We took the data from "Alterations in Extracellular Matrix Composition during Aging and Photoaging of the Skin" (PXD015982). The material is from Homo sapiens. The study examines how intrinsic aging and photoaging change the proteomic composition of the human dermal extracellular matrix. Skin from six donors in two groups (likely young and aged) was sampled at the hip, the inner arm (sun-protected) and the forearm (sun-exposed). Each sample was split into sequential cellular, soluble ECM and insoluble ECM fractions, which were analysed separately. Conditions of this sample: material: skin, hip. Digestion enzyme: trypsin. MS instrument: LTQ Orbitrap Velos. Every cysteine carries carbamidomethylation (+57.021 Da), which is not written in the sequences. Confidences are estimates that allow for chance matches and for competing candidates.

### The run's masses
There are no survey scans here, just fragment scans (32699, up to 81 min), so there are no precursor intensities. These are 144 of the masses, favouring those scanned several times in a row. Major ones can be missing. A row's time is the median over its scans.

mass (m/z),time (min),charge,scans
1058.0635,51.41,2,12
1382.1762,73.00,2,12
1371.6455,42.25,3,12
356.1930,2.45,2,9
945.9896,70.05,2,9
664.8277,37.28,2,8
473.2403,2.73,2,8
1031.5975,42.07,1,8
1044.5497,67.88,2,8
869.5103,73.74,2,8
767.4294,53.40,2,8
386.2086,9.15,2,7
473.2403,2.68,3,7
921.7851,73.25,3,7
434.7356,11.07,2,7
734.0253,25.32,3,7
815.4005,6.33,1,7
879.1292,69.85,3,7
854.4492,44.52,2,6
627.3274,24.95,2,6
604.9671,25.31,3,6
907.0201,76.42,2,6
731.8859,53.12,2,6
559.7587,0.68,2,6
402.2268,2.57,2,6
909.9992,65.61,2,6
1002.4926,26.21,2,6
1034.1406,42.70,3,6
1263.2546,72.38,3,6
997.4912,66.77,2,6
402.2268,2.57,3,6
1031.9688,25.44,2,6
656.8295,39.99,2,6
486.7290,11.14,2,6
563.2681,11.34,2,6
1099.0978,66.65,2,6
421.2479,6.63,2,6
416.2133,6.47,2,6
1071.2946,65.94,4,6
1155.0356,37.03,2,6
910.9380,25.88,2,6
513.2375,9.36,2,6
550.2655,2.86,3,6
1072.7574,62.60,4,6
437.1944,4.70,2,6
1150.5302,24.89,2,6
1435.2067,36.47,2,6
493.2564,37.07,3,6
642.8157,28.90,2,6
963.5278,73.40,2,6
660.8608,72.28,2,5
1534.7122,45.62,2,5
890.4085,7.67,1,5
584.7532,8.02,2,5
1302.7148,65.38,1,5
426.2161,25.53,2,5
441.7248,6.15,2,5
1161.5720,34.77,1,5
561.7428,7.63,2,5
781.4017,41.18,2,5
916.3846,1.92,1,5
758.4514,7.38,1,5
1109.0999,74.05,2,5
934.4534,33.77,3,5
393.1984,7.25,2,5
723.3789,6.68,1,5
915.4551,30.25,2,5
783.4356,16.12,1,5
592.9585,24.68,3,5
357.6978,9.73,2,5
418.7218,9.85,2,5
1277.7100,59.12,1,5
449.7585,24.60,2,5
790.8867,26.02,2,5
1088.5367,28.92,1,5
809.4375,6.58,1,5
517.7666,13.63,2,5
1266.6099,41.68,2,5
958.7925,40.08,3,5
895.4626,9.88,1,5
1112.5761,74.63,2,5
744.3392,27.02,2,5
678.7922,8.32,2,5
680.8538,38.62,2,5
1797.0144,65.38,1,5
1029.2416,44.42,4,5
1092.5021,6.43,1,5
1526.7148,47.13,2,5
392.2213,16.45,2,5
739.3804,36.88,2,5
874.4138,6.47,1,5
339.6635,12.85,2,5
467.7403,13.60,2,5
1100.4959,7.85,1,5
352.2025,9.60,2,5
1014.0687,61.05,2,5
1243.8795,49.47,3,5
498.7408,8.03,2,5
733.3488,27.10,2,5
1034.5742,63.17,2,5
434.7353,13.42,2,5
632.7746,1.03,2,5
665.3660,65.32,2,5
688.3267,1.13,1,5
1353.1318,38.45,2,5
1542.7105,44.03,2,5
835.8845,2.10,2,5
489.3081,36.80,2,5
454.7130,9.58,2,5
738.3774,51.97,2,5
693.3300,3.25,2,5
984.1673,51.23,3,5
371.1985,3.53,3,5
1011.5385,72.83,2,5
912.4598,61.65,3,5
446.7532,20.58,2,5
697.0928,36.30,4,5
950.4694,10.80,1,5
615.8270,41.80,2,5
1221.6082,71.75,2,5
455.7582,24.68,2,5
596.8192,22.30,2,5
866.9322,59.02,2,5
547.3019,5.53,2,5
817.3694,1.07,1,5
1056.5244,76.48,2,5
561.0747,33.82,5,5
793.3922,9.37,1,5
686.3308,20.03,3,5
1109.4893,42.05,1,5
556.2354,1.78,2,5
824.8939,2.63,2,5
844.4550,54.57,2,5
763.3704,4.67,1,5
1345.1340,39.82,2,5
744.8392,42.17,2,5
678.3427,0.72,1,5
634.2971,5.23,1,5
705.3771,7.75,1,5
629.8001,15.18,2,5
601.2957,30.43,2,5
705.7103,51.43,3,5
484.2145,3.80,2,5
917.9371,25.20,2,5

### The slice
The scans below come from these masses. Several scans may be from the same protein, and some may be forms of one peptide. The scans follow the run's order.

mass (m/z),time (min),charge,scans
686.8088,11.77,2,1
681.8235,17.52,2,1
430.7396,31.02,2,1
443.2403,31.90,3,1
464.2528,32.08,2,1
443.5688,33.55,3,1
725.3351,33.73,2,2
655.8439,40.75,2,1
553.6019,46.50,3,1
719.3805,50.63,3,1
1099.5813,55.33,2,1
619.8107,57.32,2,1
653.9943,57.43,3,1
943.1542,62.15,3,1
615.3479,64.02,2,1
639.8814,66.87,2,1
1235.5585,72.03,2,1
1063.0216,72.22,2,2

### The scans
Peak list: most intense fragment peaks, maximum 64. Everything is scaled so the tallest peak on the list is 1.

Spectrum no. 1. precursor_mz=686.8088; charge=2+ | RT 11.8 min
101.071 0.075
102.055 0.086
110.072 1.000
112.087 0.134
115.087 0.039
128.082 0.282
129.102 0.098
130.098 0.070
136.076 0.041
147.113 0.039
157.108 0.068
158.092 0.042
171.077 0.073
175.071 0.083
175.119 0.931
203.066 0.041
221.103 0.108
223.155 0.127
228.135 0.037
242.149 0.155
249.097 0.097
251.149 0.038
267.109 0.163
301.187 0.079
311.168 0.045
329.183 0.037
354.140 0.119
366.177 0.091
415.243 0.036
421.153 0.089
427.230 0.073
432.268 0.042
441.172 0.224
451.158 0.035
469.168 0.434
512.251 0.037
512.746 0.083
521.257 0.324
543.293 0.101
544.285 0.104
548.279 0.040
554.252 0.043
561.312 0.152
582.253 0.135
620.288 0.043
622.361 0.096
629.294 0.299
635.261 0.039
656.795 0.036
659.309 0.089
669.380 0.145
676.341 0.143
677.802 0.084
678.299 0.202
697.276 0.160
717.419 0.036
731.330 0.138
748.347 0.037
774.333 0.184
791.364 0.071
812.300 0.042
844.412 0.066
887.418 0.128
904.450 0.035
Proposed peptide: DSEHIDDETRR
Confidence: secure, 99%
Matched peaks: 175.119 -> y1, 432.268 -> y3, 561.312 -> y4, 676.341 -> y5, 791.364 -> y6, 904.450 -> y7, 521.257 -> y8^2, 629.294 -> y10^2, 203.066 -> b2, 469.168 -> b4, 582.253 -> b5, 697.276 -> b6, 812.300 -> b7, 157.108 -> y1-H2O, 158.092 -> y1-NH3, 415.243 -> y3-NH3, 543.293 -> y4-H2O, 544.285 -> y4-NH3, 659.309 -> y5-NH3, 774.333 -> y6-NH3, 887.418 -> y7-NH3, 512.251 -> y8-H2O^2, 512.746 -> y8-NH3^2, 620.288 -> y10-H2O^2, 451.158 -> b4-H2O, 175.071 -> a2, 441.172 -> a4, 554.252 -> a5, 677.802 -> precursor-H2O^2, 678.299 -> precursor-NH3^2, 223.155 -> int(HI-CO), 249.097 -> int(EH-H2O), 251.149 -> int(HI), 267.109 -> int(EH), 354.140 -> int(SEH), 366.177 -> int(HID), 102.055 -> imm(E), 110.072 -> imm(H), 112.087 -> imm(R-NH3)

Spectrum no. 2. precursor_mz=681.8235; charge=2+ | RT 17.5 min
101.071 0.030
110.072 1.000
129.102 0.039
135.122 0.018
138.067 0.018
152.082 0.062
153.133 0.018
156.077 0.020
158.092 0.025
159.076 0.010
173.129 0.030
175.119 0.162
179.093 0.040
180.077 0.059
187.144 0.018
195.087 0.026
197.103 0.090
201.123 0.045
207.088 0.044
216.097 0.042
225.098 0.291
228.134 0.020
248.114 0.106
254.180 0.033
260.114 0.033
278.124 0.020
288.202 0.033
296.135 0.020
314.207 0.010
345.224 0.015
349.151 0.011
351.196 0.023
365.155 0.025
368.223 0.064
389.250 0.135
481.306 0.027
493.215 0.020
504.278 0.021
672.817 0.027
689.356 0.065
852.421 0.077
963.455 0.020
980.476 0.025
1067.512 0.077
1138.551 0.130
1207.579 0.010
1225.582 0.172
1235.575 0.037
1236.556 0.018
Proposed peptide: HSASQYGQDTIR
Confidence: secure, 99%
Matched peaks: 175.119 -> y1, 288.202 -> y2, 389.250 -> y3, 504.278 -> y4, 689.356 -> y6, 852.421 -> y7, 980.476 -> y8, 1067.512 -> y9, 1138.551 -> y10, 1225.582 -> y11, 225.098 -> b2, 296.135 -> b3, 158.092 -> y1-NH3, 963.455 -> y8-NH3, 1207.579 -> y11-H2O, 207.088 -> b2-H2O, 278.124 -> b3-H2O, 365.155 -> b4-H2O, 493.215 -> b5-H2O, 197.103 -> a2, 672.817 -> precursor-H2O^2, 159.076 -> int(SA), 216.097 -> int(SQ), 349.151 -> int(QYG), 101.071 -> imm(Q), 110.072 -> imm(H)

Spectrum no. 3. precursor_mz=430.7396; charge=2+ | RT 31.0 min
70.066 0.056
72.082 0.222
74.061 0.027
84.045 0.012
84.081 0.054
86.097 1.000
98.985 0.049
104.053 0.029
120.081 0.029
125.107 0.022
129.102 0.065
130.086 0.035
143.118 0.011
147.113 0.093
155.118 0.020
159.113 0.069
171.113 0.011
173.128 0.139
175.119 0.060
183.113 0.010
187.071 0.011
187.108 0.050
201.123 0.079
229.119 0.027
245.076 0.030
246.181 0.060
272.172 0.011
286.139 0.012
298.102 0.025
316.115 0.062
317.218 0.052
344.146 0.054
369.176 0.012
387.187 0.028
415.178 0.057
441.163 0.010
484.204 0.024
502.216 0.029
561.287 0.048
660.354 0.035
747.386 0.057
Proposed peptide: LSVEDAVK
Confidence: secure, 99%
Matched peaks: 147.113 -> y1, 246.181 -> y2, 317.218 -> y3, 561.287 -> y5, 660.354 -> y6, 747.386 -> y7, 201.123 -> b2, 129.102 -> y1-H2O, 130.086 -> y1-NH3, 183.113 -> b2-H2O, 173.128 -> a2, 143.118 -> int(AV-CO), 159.113 -> int(SV-CO), 171.113 -> int(AV), 187.071 -> int(DA), 187.108 -> int(SV), 229.119 -> int(VE), 245.076 -> int(ED), 286.139 -> int(DAV), 298.102 -> int(EDA-H2O), 316.115 -> int(EDA), 344.146 -> int(VED), 415.178 -> int(VEDA), 72.082 -> imm(V), 84.045 -> imm(E-H2O), 84.081 -> imm(K-NH3), 86.097 -> imm(L/I)

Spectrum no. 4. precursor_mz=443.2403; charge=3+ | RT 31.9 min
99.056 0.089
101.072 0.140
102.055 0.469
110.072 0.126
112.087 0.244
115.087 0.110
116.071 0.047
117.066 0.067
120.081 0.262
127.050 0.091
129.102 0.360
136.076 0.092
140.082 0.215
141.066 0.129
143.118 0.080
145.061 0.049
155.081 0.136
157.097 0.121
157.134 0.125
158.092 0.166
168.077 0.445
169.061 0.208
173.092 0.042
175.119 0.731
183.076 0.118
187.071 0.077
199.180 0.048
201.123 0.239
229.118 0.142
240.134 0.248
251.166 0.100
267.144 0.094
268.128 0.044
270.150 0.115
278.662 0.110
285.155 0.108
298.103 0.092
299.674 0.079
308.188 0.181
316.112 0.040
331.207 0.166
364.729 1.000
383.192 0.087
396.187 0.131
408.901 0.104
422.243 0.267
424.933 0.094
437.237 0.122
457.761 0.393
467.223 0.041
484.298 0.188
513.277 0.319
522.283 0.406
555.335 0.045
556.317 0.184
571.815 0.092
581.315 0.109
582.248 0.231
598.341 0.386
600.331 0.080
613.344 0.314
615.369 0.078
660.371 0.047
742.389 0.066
Proposed peptide: QGVEADINGLRR
Confidence: secure, 99%
Matched peaks: 175.119 -> y1, 251.166 -> y4^2, 615.369 -> y5, 308.188 -> y5^2, 364.729 -> y6^2, 422.243 -> y7^2, 457.761 -> y8^2, 522.283 -> y9^2, 571.815 -> y10^2, 600.331 -> y11^2, 285.155 -> b3, 484.298 -> y4-NH3, 598.341 -> y5-NH3, 299.674 -> y5-NH3^2, 513.277 -> y9-H2O^2, 168.077 -> b2-H2O, 169.061 -> b2-NH3, 267.144 -> b3-H2O, 268.128 -> b3-NH3, 396.187 -> b4-H2O, 467.223 -> b5-H2O, 582.248 -> b6-H2O, 101.072 -> a1, 158.092 -> a2, 437.237 -> precursor-H2O^3, 129.102 -> int(GV-CO), 157.097 -> int(GV), 187.071 -> int(AD), 201.123 -> int(VE-CO), 229.118 -> int(VE), 298.103 -> int(EAD-H2O), 316.112 -> int(EAD), 102.055 -> imm(E), 112.087 -> imm(R-NH3)

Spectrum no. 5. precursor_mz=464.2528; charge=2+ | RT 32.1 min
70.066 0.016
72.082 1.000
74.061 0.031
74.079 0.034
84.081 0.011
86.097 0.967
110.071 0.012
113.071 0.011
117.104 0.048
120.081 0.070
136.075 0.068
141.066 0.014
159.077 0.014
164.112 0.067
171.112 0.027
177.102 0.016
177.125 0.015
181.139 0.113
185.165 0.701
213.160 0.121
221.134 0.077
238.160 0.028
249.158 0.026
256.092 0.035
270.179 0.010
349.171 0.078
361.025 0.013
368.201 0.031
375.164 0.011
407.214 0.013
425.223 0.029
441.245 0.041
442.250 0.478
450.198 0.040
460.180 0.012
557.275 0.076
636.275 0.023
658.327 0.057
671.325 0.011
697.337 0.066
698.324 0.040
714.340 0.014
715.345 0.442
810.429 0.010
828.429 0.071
Proposed peptide: VLFDNTGR(+6.02)
Confidence: probable, 95%
Matched peaks: 181.139 -> y1, 238.160 -> y2, 715.345 -> y6, 828.429 -> y7, 213.160 -> b2, 164.112 -> y1-NH3, 221.134 -> y2-NH3, 697.337 -> y6-H2O, 698.324 -> y6-NH3, 349.171 -> y6-H2O^2, 185.165 -> a2, 141.066 -> int(TG-H2O), 159.077 -> int(TG), 72.082 -> imm(V), 74.061 -> imm(T), 86.097 -> imm(L/I), 120.081 -> imm(F)

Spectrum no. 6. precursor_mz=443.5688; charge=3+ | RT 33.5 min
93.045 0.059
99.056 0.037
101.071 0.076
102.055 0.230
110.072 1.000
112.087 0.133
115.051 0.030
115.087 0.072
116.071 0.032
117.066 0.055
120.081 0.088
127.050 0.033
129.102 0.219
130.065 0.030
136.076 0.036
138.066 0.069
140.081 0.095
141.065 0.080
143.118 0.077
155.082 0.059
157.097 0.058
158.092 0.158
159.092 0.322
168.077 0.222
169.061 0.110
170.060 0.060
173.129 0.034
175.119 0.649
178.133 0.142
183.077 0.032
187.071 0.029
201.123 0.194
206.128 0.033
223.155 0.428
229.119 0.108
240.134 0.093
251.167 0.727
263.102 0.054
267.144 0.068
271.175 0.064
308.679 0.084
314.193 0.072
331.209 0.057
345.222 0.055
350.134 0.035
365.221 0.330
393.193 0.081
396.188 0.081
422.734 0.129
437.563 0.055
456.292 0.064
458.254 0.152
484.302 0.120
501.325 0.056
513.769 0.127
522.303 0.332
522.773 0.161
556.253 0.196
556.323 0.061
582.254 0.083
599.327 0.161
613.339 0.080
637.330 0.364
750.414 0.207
Relative to scan 4, this peptide measures about 0.99 Da heavier. Recurring here: scan 4's y1 and y4^2. Moved by the same mass, divided by the ion's charge: scan 4's y5^2 to 308.679, y6^2 to 365.221, y7^2 to 422.734, y8^2 to 458.254, y9^2 to 522.773.
Proposed peptide: QGVEADIN(+0.98)GLRR
Confidence: secure, 99%
Matched peaks: 175.119 -> y1, 501.325 -> y4, 251.167 -> y4^2, 308.679 -> y5^2, 365.221 -> y6^2, 422.734 -> y7^2, 458.254 -> y8^2, 522.773 -> y9^2, 314.193 -> y2-NH3, 484.302 -> y4-NH3, 599.327 -> y5-NH3, 513.769 -> y9-H2O^2, 168.077 -> b2-H2O, 169.061 -> b2-NH3, 267.144 -> b3-H2O, 396.188 -> b4-H2O, 582.254 -> b6-H2O, 101.071 -> a1, 158.092 -> a2, 437.563 -> precursor-H2O^3, 102.055 -> imm(E), 112.087 -> imm(R-NH3)

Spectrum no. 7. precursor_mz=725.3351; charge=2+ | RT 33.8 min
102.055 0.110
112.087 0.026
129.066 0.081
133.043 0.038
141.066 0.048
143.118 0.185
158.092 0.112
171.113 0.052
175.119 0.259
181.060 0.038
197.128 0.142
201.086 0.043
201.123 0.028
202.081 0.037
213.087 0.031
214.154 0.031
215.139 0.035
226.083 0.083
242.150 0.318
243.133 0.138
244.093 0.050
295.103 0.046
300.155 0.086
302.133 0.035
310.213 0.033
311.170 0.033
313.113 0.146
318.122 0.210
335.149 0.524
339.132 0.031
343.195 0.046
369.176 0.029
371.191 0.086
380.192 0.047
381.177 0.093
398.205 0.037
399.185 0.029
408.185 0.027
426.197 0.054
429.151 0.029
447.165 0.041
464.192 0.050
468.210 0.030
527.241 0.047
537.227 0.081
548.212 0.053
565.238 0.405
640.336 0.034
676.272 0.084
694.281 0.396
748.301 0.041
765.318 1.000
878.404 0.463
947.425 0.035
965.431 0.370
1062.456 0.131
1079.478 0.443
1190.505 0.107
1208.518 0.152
Proposed peptide: AGLENSLAETECR
Confidence: secure, 99%
Matched peaks: 175.119 -> y1, 335.149 -> y2, 464.192 -> y3, 565.238 -> y4, 694.281 -> y5, 765.318 -> y6, 878.404 -> y7, 965.431 -> y8, 1079.478 -> y9, 1208.518 -> y10, 129.066 -> b2, 242.150 -> b3, 371.191 -> b4, 158.092 -> y1-NH3, 318.122 -> y2-NH3, 447.165 -> y3-NH3, 548.212 -> y4-NH3, 676.272 -> y5-H2O, 947.425 -> y8-H2O, 1062.456 -> y9-NH3, 1190.505 -> y10-H2O, 468.210 -> b5-NH3, 214.154 -> a3, 343.195 -> a4, 143.118 -> int(GL-CO), 171.113 -> int(GL), 201.086 -> int(AE), 201.123 -> int(SL), 202.081 -> int(NS), 215.139 -> int(LE-CO), 226.083 -> int(EN-H2O), 243.133 -> int(LE), 244.093 -> int(EN), 300.155 -> int(GLE), 302.133 -> int(AET), 102.055 -> imm(E), 112.087 -> imm(R-NH3), 133.043 -> imm(C(cam))

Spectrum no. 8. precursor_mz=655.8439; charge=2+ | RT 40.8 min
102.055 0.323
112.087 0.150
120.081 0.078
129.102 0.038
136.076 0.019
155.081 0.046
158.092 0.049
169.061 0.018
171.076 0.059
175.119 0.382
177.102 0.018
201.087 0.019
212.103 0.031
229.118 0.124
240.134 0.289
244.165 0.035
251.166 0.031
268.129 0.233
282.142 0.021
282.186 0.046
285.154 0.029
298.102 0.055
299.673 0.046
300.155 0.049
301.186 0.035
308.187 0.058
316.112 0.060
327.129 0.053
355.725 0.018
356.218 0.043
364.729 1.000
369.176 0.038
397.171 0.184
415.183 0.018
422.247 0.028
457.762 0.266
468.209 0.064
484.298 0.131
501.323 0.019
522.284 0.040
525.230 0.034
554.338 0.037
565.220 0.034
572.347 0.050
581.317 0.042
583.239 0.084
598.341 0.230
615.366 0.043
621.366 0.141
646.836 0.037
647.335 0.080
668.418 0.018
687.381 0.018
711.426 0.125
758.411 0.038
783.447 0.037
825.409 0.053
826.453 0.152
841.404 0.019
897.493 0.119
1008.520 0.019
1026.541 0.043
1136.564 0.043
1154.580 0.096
Compared with scan 4, this peptide measures about 17.03 Da lighter. The peaks in common include scan 4's y1, y5, y6^2, y7^2, y8^2 and y9^2. Moved by the same mass: that scan's b3 to 268.129.
Proposed peptide: (-17.03)-QGVEADINGLRR
Confidence: secure, 99%
Matched peaks: 175.119 -> y1, 501.323 -> y4, 615.366 -> y5, 364.729 -> y6^2, 422.247 -> y7^2, 457.762 -> y8^2, 522.284 -> y9^2, 169.061 -> b2, 268.129 -> b3, 397.171 -> b4, 468.209 -> b5, 583.239 -> b6, 1136.564 -> b11, 158.092 -> y1-NH3, 484.298 -> y4-NH3, 598.341 -> y5-NH3, 711.426 -> y6-NH3, 356.218 -> y6-NH3^2, 826.453 -> y7-NH3, 897.493 -> y8-NH3, 1026.541 -> y9-NH3, 565.220 -> b6-H2O, 240.134 -> a3, 369.176 -> a4, 646.836 -> precursor-H2O^2, 647.335 -> precursor-NH3^2, 201.087 -> int(EA), 229.118 -> int(VE), 282.142 -> int(VEA-H2O), 285.154 -> int(ING), 298.102 -> int(EAD-H2O), 300.155 -> int(VEA), 316.112 -> int(EAD), 415.183 -> int(VEAD), 102.055 -> imm(E), 112.087 -> imm(R-NH3)

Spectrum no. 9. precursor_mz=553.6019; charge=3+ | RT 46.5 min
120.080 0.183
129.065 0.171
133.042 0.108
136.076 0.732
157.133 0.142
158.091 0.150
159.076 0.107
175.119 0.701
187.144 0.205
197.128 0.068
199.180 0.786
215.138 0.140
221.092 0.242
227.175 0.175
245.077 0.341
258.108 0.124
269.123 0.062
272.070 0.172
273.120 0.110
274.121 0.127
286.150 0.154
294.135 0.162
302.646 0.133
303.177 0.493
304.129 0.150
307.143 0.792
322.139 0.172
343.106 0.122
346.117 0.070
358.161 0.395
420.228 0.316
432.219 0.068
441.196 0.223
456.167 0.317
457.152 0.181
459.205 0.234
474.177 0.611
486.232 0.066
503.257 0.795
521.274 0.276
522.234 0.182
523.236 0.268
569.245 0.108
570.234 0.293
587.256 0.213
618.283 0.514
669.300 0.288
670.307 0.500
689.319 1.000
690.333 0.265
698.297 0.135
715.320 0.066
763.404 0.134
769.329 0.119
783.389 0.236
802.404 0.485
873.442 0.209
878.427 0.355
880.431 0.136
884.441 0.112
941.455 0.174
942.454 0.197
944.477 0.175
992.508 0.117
Proposed peptide: QCANLQAAIADAEQR
Confidence: secure, 99%
Matched peaks: 175.119 -> y1, 303.177 -> y2, 432.219 -> y3, 503.257 -> y4, 618.283 -> y5, 689.319 -> y6, 802.404 -> y7, 873.442 -> y8, 944.477 -> y9, 474.177 -> b4, 587.256 -> b5, 715.320 -> b6, 158.091 -> y1-NH3, 286.150 -> y2-NH3, 486.232 -> y4-NH3, 272.070 -> b2-NH3, 343.106 -> b3-NH3, 456.167 -> b4-H2O, 457.152 -> b4-NH3, 569.245 -> b5-H2O, 570.234 -> b5-NH3, 698.297 -> b6-NH3, 769.329 -> b7-NH3, 258.108 -> int(EQ), 346.117 -> int(CAN), 133.042 -> imm(C(cam))
Likely co-fragmented peptide: ILDELTLCK (2+, m/z 552.80): 227.175 -> b2, 307.143 -> y2, 420.228 -> y3, 521.274 -> y4, 763.404 -> y6, 878.427 -> y7

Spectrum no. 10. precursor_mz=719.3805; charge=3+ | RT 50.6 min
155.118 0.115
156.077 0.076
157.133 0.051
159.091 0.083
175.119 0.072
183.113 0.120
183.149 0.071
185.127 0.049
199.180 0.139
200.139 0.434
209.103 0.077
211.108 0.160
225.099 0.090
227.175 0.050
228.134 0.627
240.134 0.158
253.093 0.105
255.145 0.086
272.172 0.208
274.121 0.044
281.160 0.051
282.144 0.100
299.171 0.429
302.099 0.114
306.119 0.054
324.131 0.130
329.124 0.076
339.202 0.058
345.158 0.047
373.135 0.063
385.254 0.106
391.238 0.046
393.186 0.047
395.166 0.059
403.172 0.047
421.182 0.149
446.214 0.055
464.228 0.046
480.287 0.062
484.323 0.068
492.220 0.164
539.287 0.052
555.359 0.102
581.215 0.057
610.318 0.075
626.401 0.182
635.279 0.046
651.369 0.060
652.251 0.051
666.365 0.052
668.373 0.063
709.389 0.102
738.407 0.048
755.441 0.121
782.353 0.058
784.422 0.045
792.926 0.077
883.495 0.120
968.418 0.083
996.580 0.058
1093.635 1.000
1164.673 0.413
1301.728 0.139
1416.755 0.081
Proposed peptide: NLALCPAN(+0.98)HAPLQEAAVIPR
Confidence: probable, 95%
Matched peaks: 175.119 -> y1, 272.172 -> y2, 385.254 -> y3, 484.323 -> y4, 555.359 -> y5, 626.401 -> y6, 755.441 -> y7, 883.495 -> y8, 996.580 -> y9, 1093.635 -> y10, 1164.673 -> y11, 1301.728 -> y12, 651.369 -> y12^2, 1416.755 -> y13, 792.926 -> y15^2, 228.134 -> b2, 299.171 -> b3, 255.145 -> y2-NH3, 738.407 -> y7-NH3, 784.422 -> y15-NH3^2, 211.108 -> b2-NH3, 281.160 -> b3-H2O, 282.144 -> b3-NH3, 200.139 -> a2, 157.133 -> int(LA-CO), 185.127 -> int(LA), 209.103 -> int(HA), 225.099 -> int(N(+0.98)H-CO), 253.093 -> int(N(+0.98)H), 274.121 -> int(LC), 324.131 -> int(AN(+0.98)H), 339.202 -> int(PLQ), 345.158 -> int(ALC), 395.166 -> int(AN(+0.98)HA), 421.182 -> int(PAN(+0.98)H), 492.220 -> int(PAN(+0.98)HA), 610.318 -> int(PLQEAA)

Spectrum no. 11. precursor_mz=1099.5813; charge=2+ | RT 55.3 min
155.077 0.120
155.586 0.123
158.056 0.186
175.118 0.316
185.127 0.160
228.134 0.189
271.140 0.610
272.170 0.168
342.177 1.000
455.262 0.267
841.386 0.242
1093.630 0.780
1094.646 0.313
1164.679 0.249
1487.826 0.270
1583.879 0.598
Proposed peptide: (+43.01)-NLALCPANHAPLQEAAVIPR
Confidence: uncertain, 40%
Matched peaks: 175.118 -> y1, 272.170 -> y2, 1093.630 -> y10, 1164.679 -> y11, 1583.879 -> y15, 158.056 -> b1, 271.140 -> b2, 342.177 -> b3, 455.262 -> b4, 185.127 -> int(LA)

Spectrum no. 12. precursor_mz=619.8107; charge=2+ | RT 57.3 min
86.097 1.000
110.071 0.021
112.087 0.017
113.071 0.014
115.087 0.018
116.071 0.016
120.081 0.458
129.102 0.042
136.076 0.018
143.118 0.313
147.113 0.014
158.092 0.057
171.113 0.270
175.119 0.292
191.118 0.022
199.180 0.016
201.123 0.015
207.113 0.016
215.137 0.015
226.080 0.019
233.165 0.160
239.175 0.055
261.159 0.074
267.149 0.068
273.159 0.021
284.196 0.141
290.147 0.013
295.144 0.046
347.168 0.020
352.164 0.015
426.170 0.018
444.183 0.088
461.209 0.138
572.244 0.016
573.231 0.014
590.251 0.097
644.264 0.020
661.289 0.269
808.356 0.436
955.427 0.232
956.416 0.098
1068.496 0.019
Proposed peptide: GLLFFAENGDR
Confidence: secure, 99%
Matched peaks: 175.119 -> y1, 290.147 -> y2, 347.168 -> y3, 461.209 -> y4, 590.251 -> y5, 661.289 -> y6, 808.356 -> y7, 955.427 -> y8, 171.113 -> b2, 284.196 -> b3, 158.092 -> y1-NH3, 444.183 -> y4-NH3, 572.244 -> y5-H2O, 573.231 -> y5-NH3, 644.264 -> y6-NH3, 143.118 -> a2, 233.165 -> int(LF-CO), 261.159 -> int(LF), 267.149 -> int(FF-CO), 295.144 -> int(FF), 86.097 -> imm(L/I), 112.087 -> imm(R-NH3), 120.081 -> imm(F)

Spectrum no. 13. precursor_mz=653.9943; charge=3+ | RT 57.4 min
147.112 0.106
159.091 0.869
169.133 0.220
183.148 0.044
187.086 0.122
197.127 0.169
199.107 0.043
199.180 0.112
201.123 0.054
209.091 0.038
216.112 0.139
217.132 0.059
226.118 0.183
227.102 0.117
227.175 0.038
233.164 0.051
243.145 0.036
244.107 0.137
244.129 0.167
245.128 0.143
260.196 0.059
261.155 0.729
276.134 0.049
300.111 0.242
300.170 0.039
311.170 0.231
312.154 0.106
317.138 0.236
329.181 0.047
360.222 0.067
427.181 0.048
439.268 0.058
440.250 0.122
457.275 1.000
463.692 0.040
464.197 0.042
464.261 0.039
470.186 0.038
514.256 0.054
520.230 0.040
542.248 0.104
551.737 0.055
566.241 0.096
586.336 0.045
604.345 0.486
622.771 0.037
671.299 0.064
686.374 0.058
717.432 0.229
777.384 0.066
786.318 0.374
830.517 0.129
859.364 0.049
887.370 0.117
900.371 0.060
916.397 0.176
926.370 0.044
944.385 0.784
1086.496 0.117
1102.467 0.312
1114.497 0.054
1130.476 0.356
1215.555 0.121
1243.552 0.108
Proposed peptide: CRPQEDTGWLLFPVNK
Confidence: secure, 99%
Matched peaks: 147.112 -> y1, 261.155 -> y2, 360.222 -> y3, 457.275 -> y4, 604.345 -> y5, 717.432 -> y6, 830.517 -> y7, 317.138 -> b2, 542.248 -> b4, 671.299 -> b5, 786.318 -> b6, 887.370 -> b7, 944.385 -> b8, 1130.476 -> b9, 1243.552 -> b10, 243.145 -> y2-H2O, 244.129 -> y2-NH3, 439.268 -> y4-H2O, 440.250 -> y4-NH3, 300.111 -> b2-NH3, 926.370 -> b8-H2O, 463.692 -> b8-H2O^2, 514.256 -> a4, 916.397 -> a8, 1102.467 -> a9, 1215.555 -> a10, 169.133 -> int(PV-CO), 197.127 -> int(PV), 199.180 -> int(LL-CO), 216.112 -> int(GW-CO), 217.132 -> int(FP-CO), 226.118 -> int(PQ), 227.175 -> int(LL), 244.107 -> int(GW), 245.128 -> int(FP), 300.170 -> int(WL), 311.170 -> int(PVN), 470.186 -> int(PQED), 159.091 -> imm(W), 464.197 -> b8-H2O^2+i

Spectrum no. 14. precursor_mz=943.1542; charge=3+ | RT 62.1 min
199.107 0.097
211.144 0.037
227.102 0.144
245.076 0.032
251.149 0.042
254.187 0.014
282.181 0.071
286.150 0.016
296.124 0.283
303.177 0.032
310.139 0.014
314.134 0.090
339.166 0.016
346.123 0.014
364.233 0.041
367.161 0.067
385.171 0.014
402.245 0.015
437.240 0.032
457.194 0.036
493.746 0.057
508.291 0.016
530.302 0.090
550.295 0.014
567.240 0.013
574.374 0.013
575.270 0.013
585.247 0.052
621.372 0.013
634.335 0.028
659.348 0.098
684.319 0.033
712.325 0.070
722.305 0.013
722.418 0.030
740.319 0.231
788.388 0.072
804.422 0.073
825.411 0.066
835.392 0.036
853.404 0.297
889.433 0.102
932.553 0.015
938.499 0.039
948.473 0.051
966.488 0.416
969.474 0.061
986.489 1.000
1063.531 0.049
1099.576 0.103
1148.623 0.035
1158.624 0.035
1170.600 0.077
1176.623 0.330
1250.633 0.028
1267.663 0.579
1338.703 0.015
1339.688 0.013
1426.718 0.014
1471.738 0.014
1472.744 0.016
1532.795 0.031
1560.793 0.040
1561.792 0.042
Proposed peptide: DETSGLHLLPLPESAPALPTEEQVQR
Confidence: secure, 99%
Matched peaks: 303.177 -> y2, 402.245 -> y3, 530.302 -> y4, 659.348 -> y5, 788.388 -> y6, 889.433 -> y7, 986.489 -> y8, 493.746 -> y8^2, 1099.576 -> y9, 550.295 -> y9^2, 1170.600 -> y10, 1267.663 -> y11, 634.335 -> y11^2, 1338.703 -> y12, 245.076 -> b2, 346.123 -> b3, 740.319 -> b7, 853.404 -> b8, 966.488 -> b9, 1063.531 -> b10, 1176.623 -> b11, 1560.793 -> b15, 286.150 -> y2-NH3, 969.474 -> y8-NH3, 1250.633 -> y11-NH3, 585.247 -> b6-H2O, 722.305 -> b7-H2O, 835.392 -> b8-H2O, 948.473 -> b9-H2O, 1158.624 -> b11-H2O, 1471.738 -> b14-H2O, 712.325 -> a7, 825.411 -> a8, 938.499 -> a9, 1148.623 -> a11, 1532.795 -> a15, 199.107 -> int(PT), 211.144 -> int(LP), 227.102 -> int(PE), 251.149 -> int(LH), 282.181 -> int(PAL), 296.124 -> int(PES-H2O), 314.134 -> int(PES), 364.233 -> int(LHL), 385.171 -> int(PESA), 437.240 -> int(PLPE), 457.194 -> int(PTEE), 684.319 -> int(PTEEQV), 1472.744 -> b14-H2O+i, 1561.792 -> b15+i

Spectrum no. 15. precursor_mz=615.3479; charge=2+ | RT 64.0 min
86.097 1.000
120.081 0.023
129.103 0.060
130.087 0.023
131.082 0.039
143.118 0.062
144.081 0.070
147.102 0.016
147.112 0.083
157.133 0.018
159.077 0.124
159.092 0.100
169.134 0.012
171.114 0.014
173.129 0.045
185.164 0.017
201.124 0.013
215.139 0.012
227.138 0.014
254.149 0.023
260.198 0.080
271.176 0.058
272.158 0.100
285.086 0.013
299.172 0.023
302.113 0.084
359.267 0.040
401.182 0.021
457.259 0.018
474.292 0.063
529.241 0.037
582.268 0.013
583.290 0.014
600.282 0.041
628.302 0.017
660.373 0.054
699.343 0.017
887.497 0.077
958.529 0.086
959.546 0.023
Proposed peptide: TGIAGGLWDVLK
Confidence: secure, 99%
Matched peaks: 147.112 -> y1, 260.198 -> y2, 359.267 -> y3, 474.292 -> y4, 660.373 -> y5, 887.497 -> y8, 958.529 -> y9, 159.077 -> b2, 272.158 -> b3, 129.103 -> y1-H2O, 130.087 -> y1-NH3, 457.259 -> y4-NH3, 254.149 -> b3-H2O, 131.082 -> a2, 143.118 -> int(GI-CO), 171.114 -> int(GI), 299.172 -> int(GIAG), 302.113 -> int(WD), 401.182 -> int(WDV), 86.097 -> imm(L/I), 159.092 -> imm(W)

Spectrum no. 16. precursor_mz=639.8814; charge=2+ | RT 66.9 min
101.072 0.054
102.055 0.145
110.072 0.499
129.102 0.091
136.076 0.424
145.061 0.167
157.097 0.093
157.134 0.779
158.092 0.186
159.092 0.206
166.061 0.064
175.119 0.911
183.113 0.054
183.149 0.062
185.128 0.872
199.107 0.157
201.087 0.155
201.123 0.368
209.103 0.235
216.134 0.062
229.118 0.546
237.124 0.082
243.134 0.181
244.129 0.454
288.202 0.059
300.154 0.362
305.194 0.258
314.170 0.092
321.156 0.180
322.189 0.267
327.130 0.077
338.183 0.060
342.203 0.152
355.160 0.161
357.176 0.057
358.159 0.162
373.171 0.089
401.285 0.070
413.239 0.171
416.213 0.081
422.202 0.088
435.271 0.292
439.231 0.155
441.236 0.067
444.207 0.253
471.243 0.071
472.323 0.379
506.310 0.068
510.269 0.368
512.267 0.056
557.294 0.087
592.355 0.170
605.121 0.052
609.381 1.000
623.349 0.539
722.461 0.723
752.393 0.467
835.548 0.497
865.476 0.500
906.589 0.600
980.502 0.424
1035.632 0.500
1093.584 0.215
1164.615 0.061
Proposed peptide: SGVEALIHAILR
Confidence: secure, 99%
Matched peaks: 175.119 -> y1, 288.202 -> y2, 401.285 -> y3, 472.323 -> y4, 609.381 -> y5, 722.461 -> y6, 835.548 -> y7, 906.589 -> y8, 1035.632 -> y9, 145.061 -> b2, 244.129 -> b3, 373.171 -> b4, 444.207 -> b5, 557.294 -> b6, 158.092 -> y1-NH3, 592.355 -> y5-NH3, 355.160 -> b4-H2O, 216.134 -> a3, 416.213 -> a5, 129.102 -> int(GV-CO), 157.097 -> int(GV), 157.134 -> int(AL-CO), 185.128 -> int(AL), 201.087 -> int(EA), 201.123 -> int(VE-CO), 209.103 -> int(HA), 229.118 -> int(VE), 300.154 -> int(VEA), 314.170 -> int(EAL), 322.189 -> int(IHA), 357.176 -> int(GVEA), 413.239 -> int(VEAL), 435.271 -> int(ALIH), 102.055 -> imm(E), 110.072 -> imm(H)

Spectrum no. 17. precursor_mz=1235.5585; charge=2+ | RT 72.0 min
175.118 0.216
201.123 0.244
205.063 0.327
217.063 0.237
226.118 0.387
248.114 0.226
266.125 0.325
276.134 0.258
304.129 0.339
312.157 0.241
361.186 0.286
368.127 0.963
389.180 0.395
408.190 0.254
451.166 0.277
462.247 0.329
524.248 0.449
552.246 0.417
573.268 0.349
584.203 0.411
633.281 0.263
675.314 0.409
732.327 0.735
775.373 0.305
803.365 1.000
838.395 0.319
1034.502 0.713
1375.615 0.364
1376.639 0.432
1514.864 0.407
Proposed peptide: M(+15.99)GYTDILAVDPDEPVHGAPFYF
Confidence: favoured, 80%
Matched peaks: 573.268 -> y4, 838.395 -> y7, 1034.502 -> y9, 1375.615 -> y12, 205.063 -> b2, 368.127 -> b3, 584.203 -> b5, 304.129 -> b3-CH4SO, 451.166 -> b4-H2O, 633.281 -> b6-CH4SO, 226.118 -> int(GAP), 266.125 -> int(HGA), 312.157 -> int(VDP), 408.190 -> int(PFY), 462.247 -> int(PVHGA)

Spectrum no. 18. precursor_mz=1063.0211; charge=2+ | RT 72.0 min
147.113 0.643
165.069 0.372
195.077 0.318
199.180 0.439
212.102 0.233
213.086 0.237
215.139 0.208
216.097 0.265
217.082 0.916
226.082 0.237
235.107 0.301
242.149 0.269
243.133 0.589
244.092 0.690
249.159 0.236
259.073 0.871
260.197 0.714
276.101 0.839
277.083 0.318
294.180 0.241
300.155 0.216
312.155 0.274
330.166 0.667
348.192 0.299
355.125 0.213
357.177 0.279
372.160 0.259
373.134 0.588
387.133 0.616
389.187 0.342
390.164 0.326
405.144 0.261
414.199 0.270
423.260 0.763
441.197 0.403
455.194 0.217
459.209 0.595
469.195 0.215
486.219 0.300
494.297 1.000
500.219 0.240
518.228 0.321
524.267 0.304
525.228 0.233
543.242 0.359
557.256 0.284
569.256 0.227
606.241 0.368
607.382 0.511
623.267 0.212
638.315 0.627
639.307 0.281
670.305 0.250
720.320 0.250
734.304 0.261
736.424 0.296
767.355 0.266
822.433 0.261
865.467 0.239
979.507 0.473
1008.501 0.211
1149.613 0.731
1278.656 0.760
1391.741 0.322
Proposed peptide: TDLEM(+15.99)QIEGLNEELAYLK
Confidence: secure, 99%
Matched peaks: 147.113 -> y1, 260.197 -> y2, 423.260 -> y3, 494.297 -> y4, 607.382 -> y5, 736.424 -> y6, 865.467 -> y7, 979.507 -> y8, 1149.613 -> y10, 1278.656 -> y11, 1391.741 -> y12, 217.082 -> b2, 330.166 -> b3, 459.209 -> b4, 606.241 -> b5, 734.304 -> b6, 312.155 -> b3-H2O, 441.197 -> b4-H2O, 670.305 -> b6-CH4SO, 300.155 -> int(IEG), 348.192 -> int(LAY), 355.125 -> int(NEE-H2O), 357.177 -> int(LNE), 373.134 -> int(NEE), 387.133 -> int(EM(+15.99)Q-H2O), 389.187 -> int(M(+15.99)QI), 405.144 -> int(EM(+15.99)Q), 414.199 -> int(EGLN), 486.219 -> int(LNEE), 518.228 -> int(LEM(+15.99)Q)

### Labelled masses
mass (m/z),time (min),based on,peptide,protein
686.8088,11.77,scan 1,DSEHIDDETRR,EPPK1
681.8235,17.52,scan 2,HSASQYGQDTIR,FLG
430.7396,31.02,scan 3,LSVEDAVK,EPPK1
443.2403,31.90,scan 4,QGVEADINGLRR,KRT15 (or a close relative)
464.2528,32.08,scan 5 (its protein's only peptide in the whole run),VLFDNTGR(+6.02),AP1M1 (rests on one peptide)
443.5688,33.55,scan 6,QGVEADIN(+0.98)GLRR,KRT15 (or a close relative)
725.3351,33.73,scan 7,AGLENSLAETECR,KRT15 (or a close relative)
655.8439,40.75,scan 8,(-17.03)-QGVEADINGLRR,KRT15 (or a close relative)
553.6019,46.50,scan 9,QCANLQAAIADAEQR,KRT6A (or a close relative)
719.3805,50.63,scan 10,NLALCPAN(+0.98)HAPLQEAAVIPR,JUP
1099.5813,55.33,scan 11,(+43.01)-NLALCPANHAPLQEAAVIPR (only a guess),"JUP, if the peptide is right"
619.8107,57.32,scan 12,GLLFFAENGDR,LAMA3
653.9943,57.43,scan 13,CRPQEDTGWLLFPVNK,EPPK1
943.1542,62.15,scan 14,DETSGLHLLPLPESAPALPTEEQVQR,EPPK1
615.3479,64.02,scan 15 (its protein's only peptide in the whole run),TGIAGGLWDVLK,MRC1 (rests on one peptide)
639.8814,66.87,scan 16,SGVEALIHAILR,JUP
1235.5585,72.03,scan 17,M(+15.99)GYTDILAVDPDEPVHGAPFYF (uncertain),"DSC3, if the peptide is right"
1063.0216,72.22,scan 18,TDLEM(+15.99)QIEGLNEELAYLK,KRT15 (or a close relative)

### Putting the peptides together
- Scans 1, 3, 13 and 14: 4 peptides of Epiplakin (EPPK1, P58107). These scans cover residues 1105-1130, 1298-1305, 2072-2087 and 2091-2101 of its 5088 residues.
- Scans 4, 6, 7, 8 and 18: 3 peptides of Keratin, type I cytoskeletal 15 (KRT15, P19012). These scans cover residues 203-214, 224-241 and 344-356 of its 456 residues. 1 of the peptides could also come from a close relative.
- Scans 10 and 16: 2 peptides of Junction plakoglobin (JUP, P14923). These scans cover residues 433-444 and 507-526 of its 745 residues. Scan 11 may belong here too.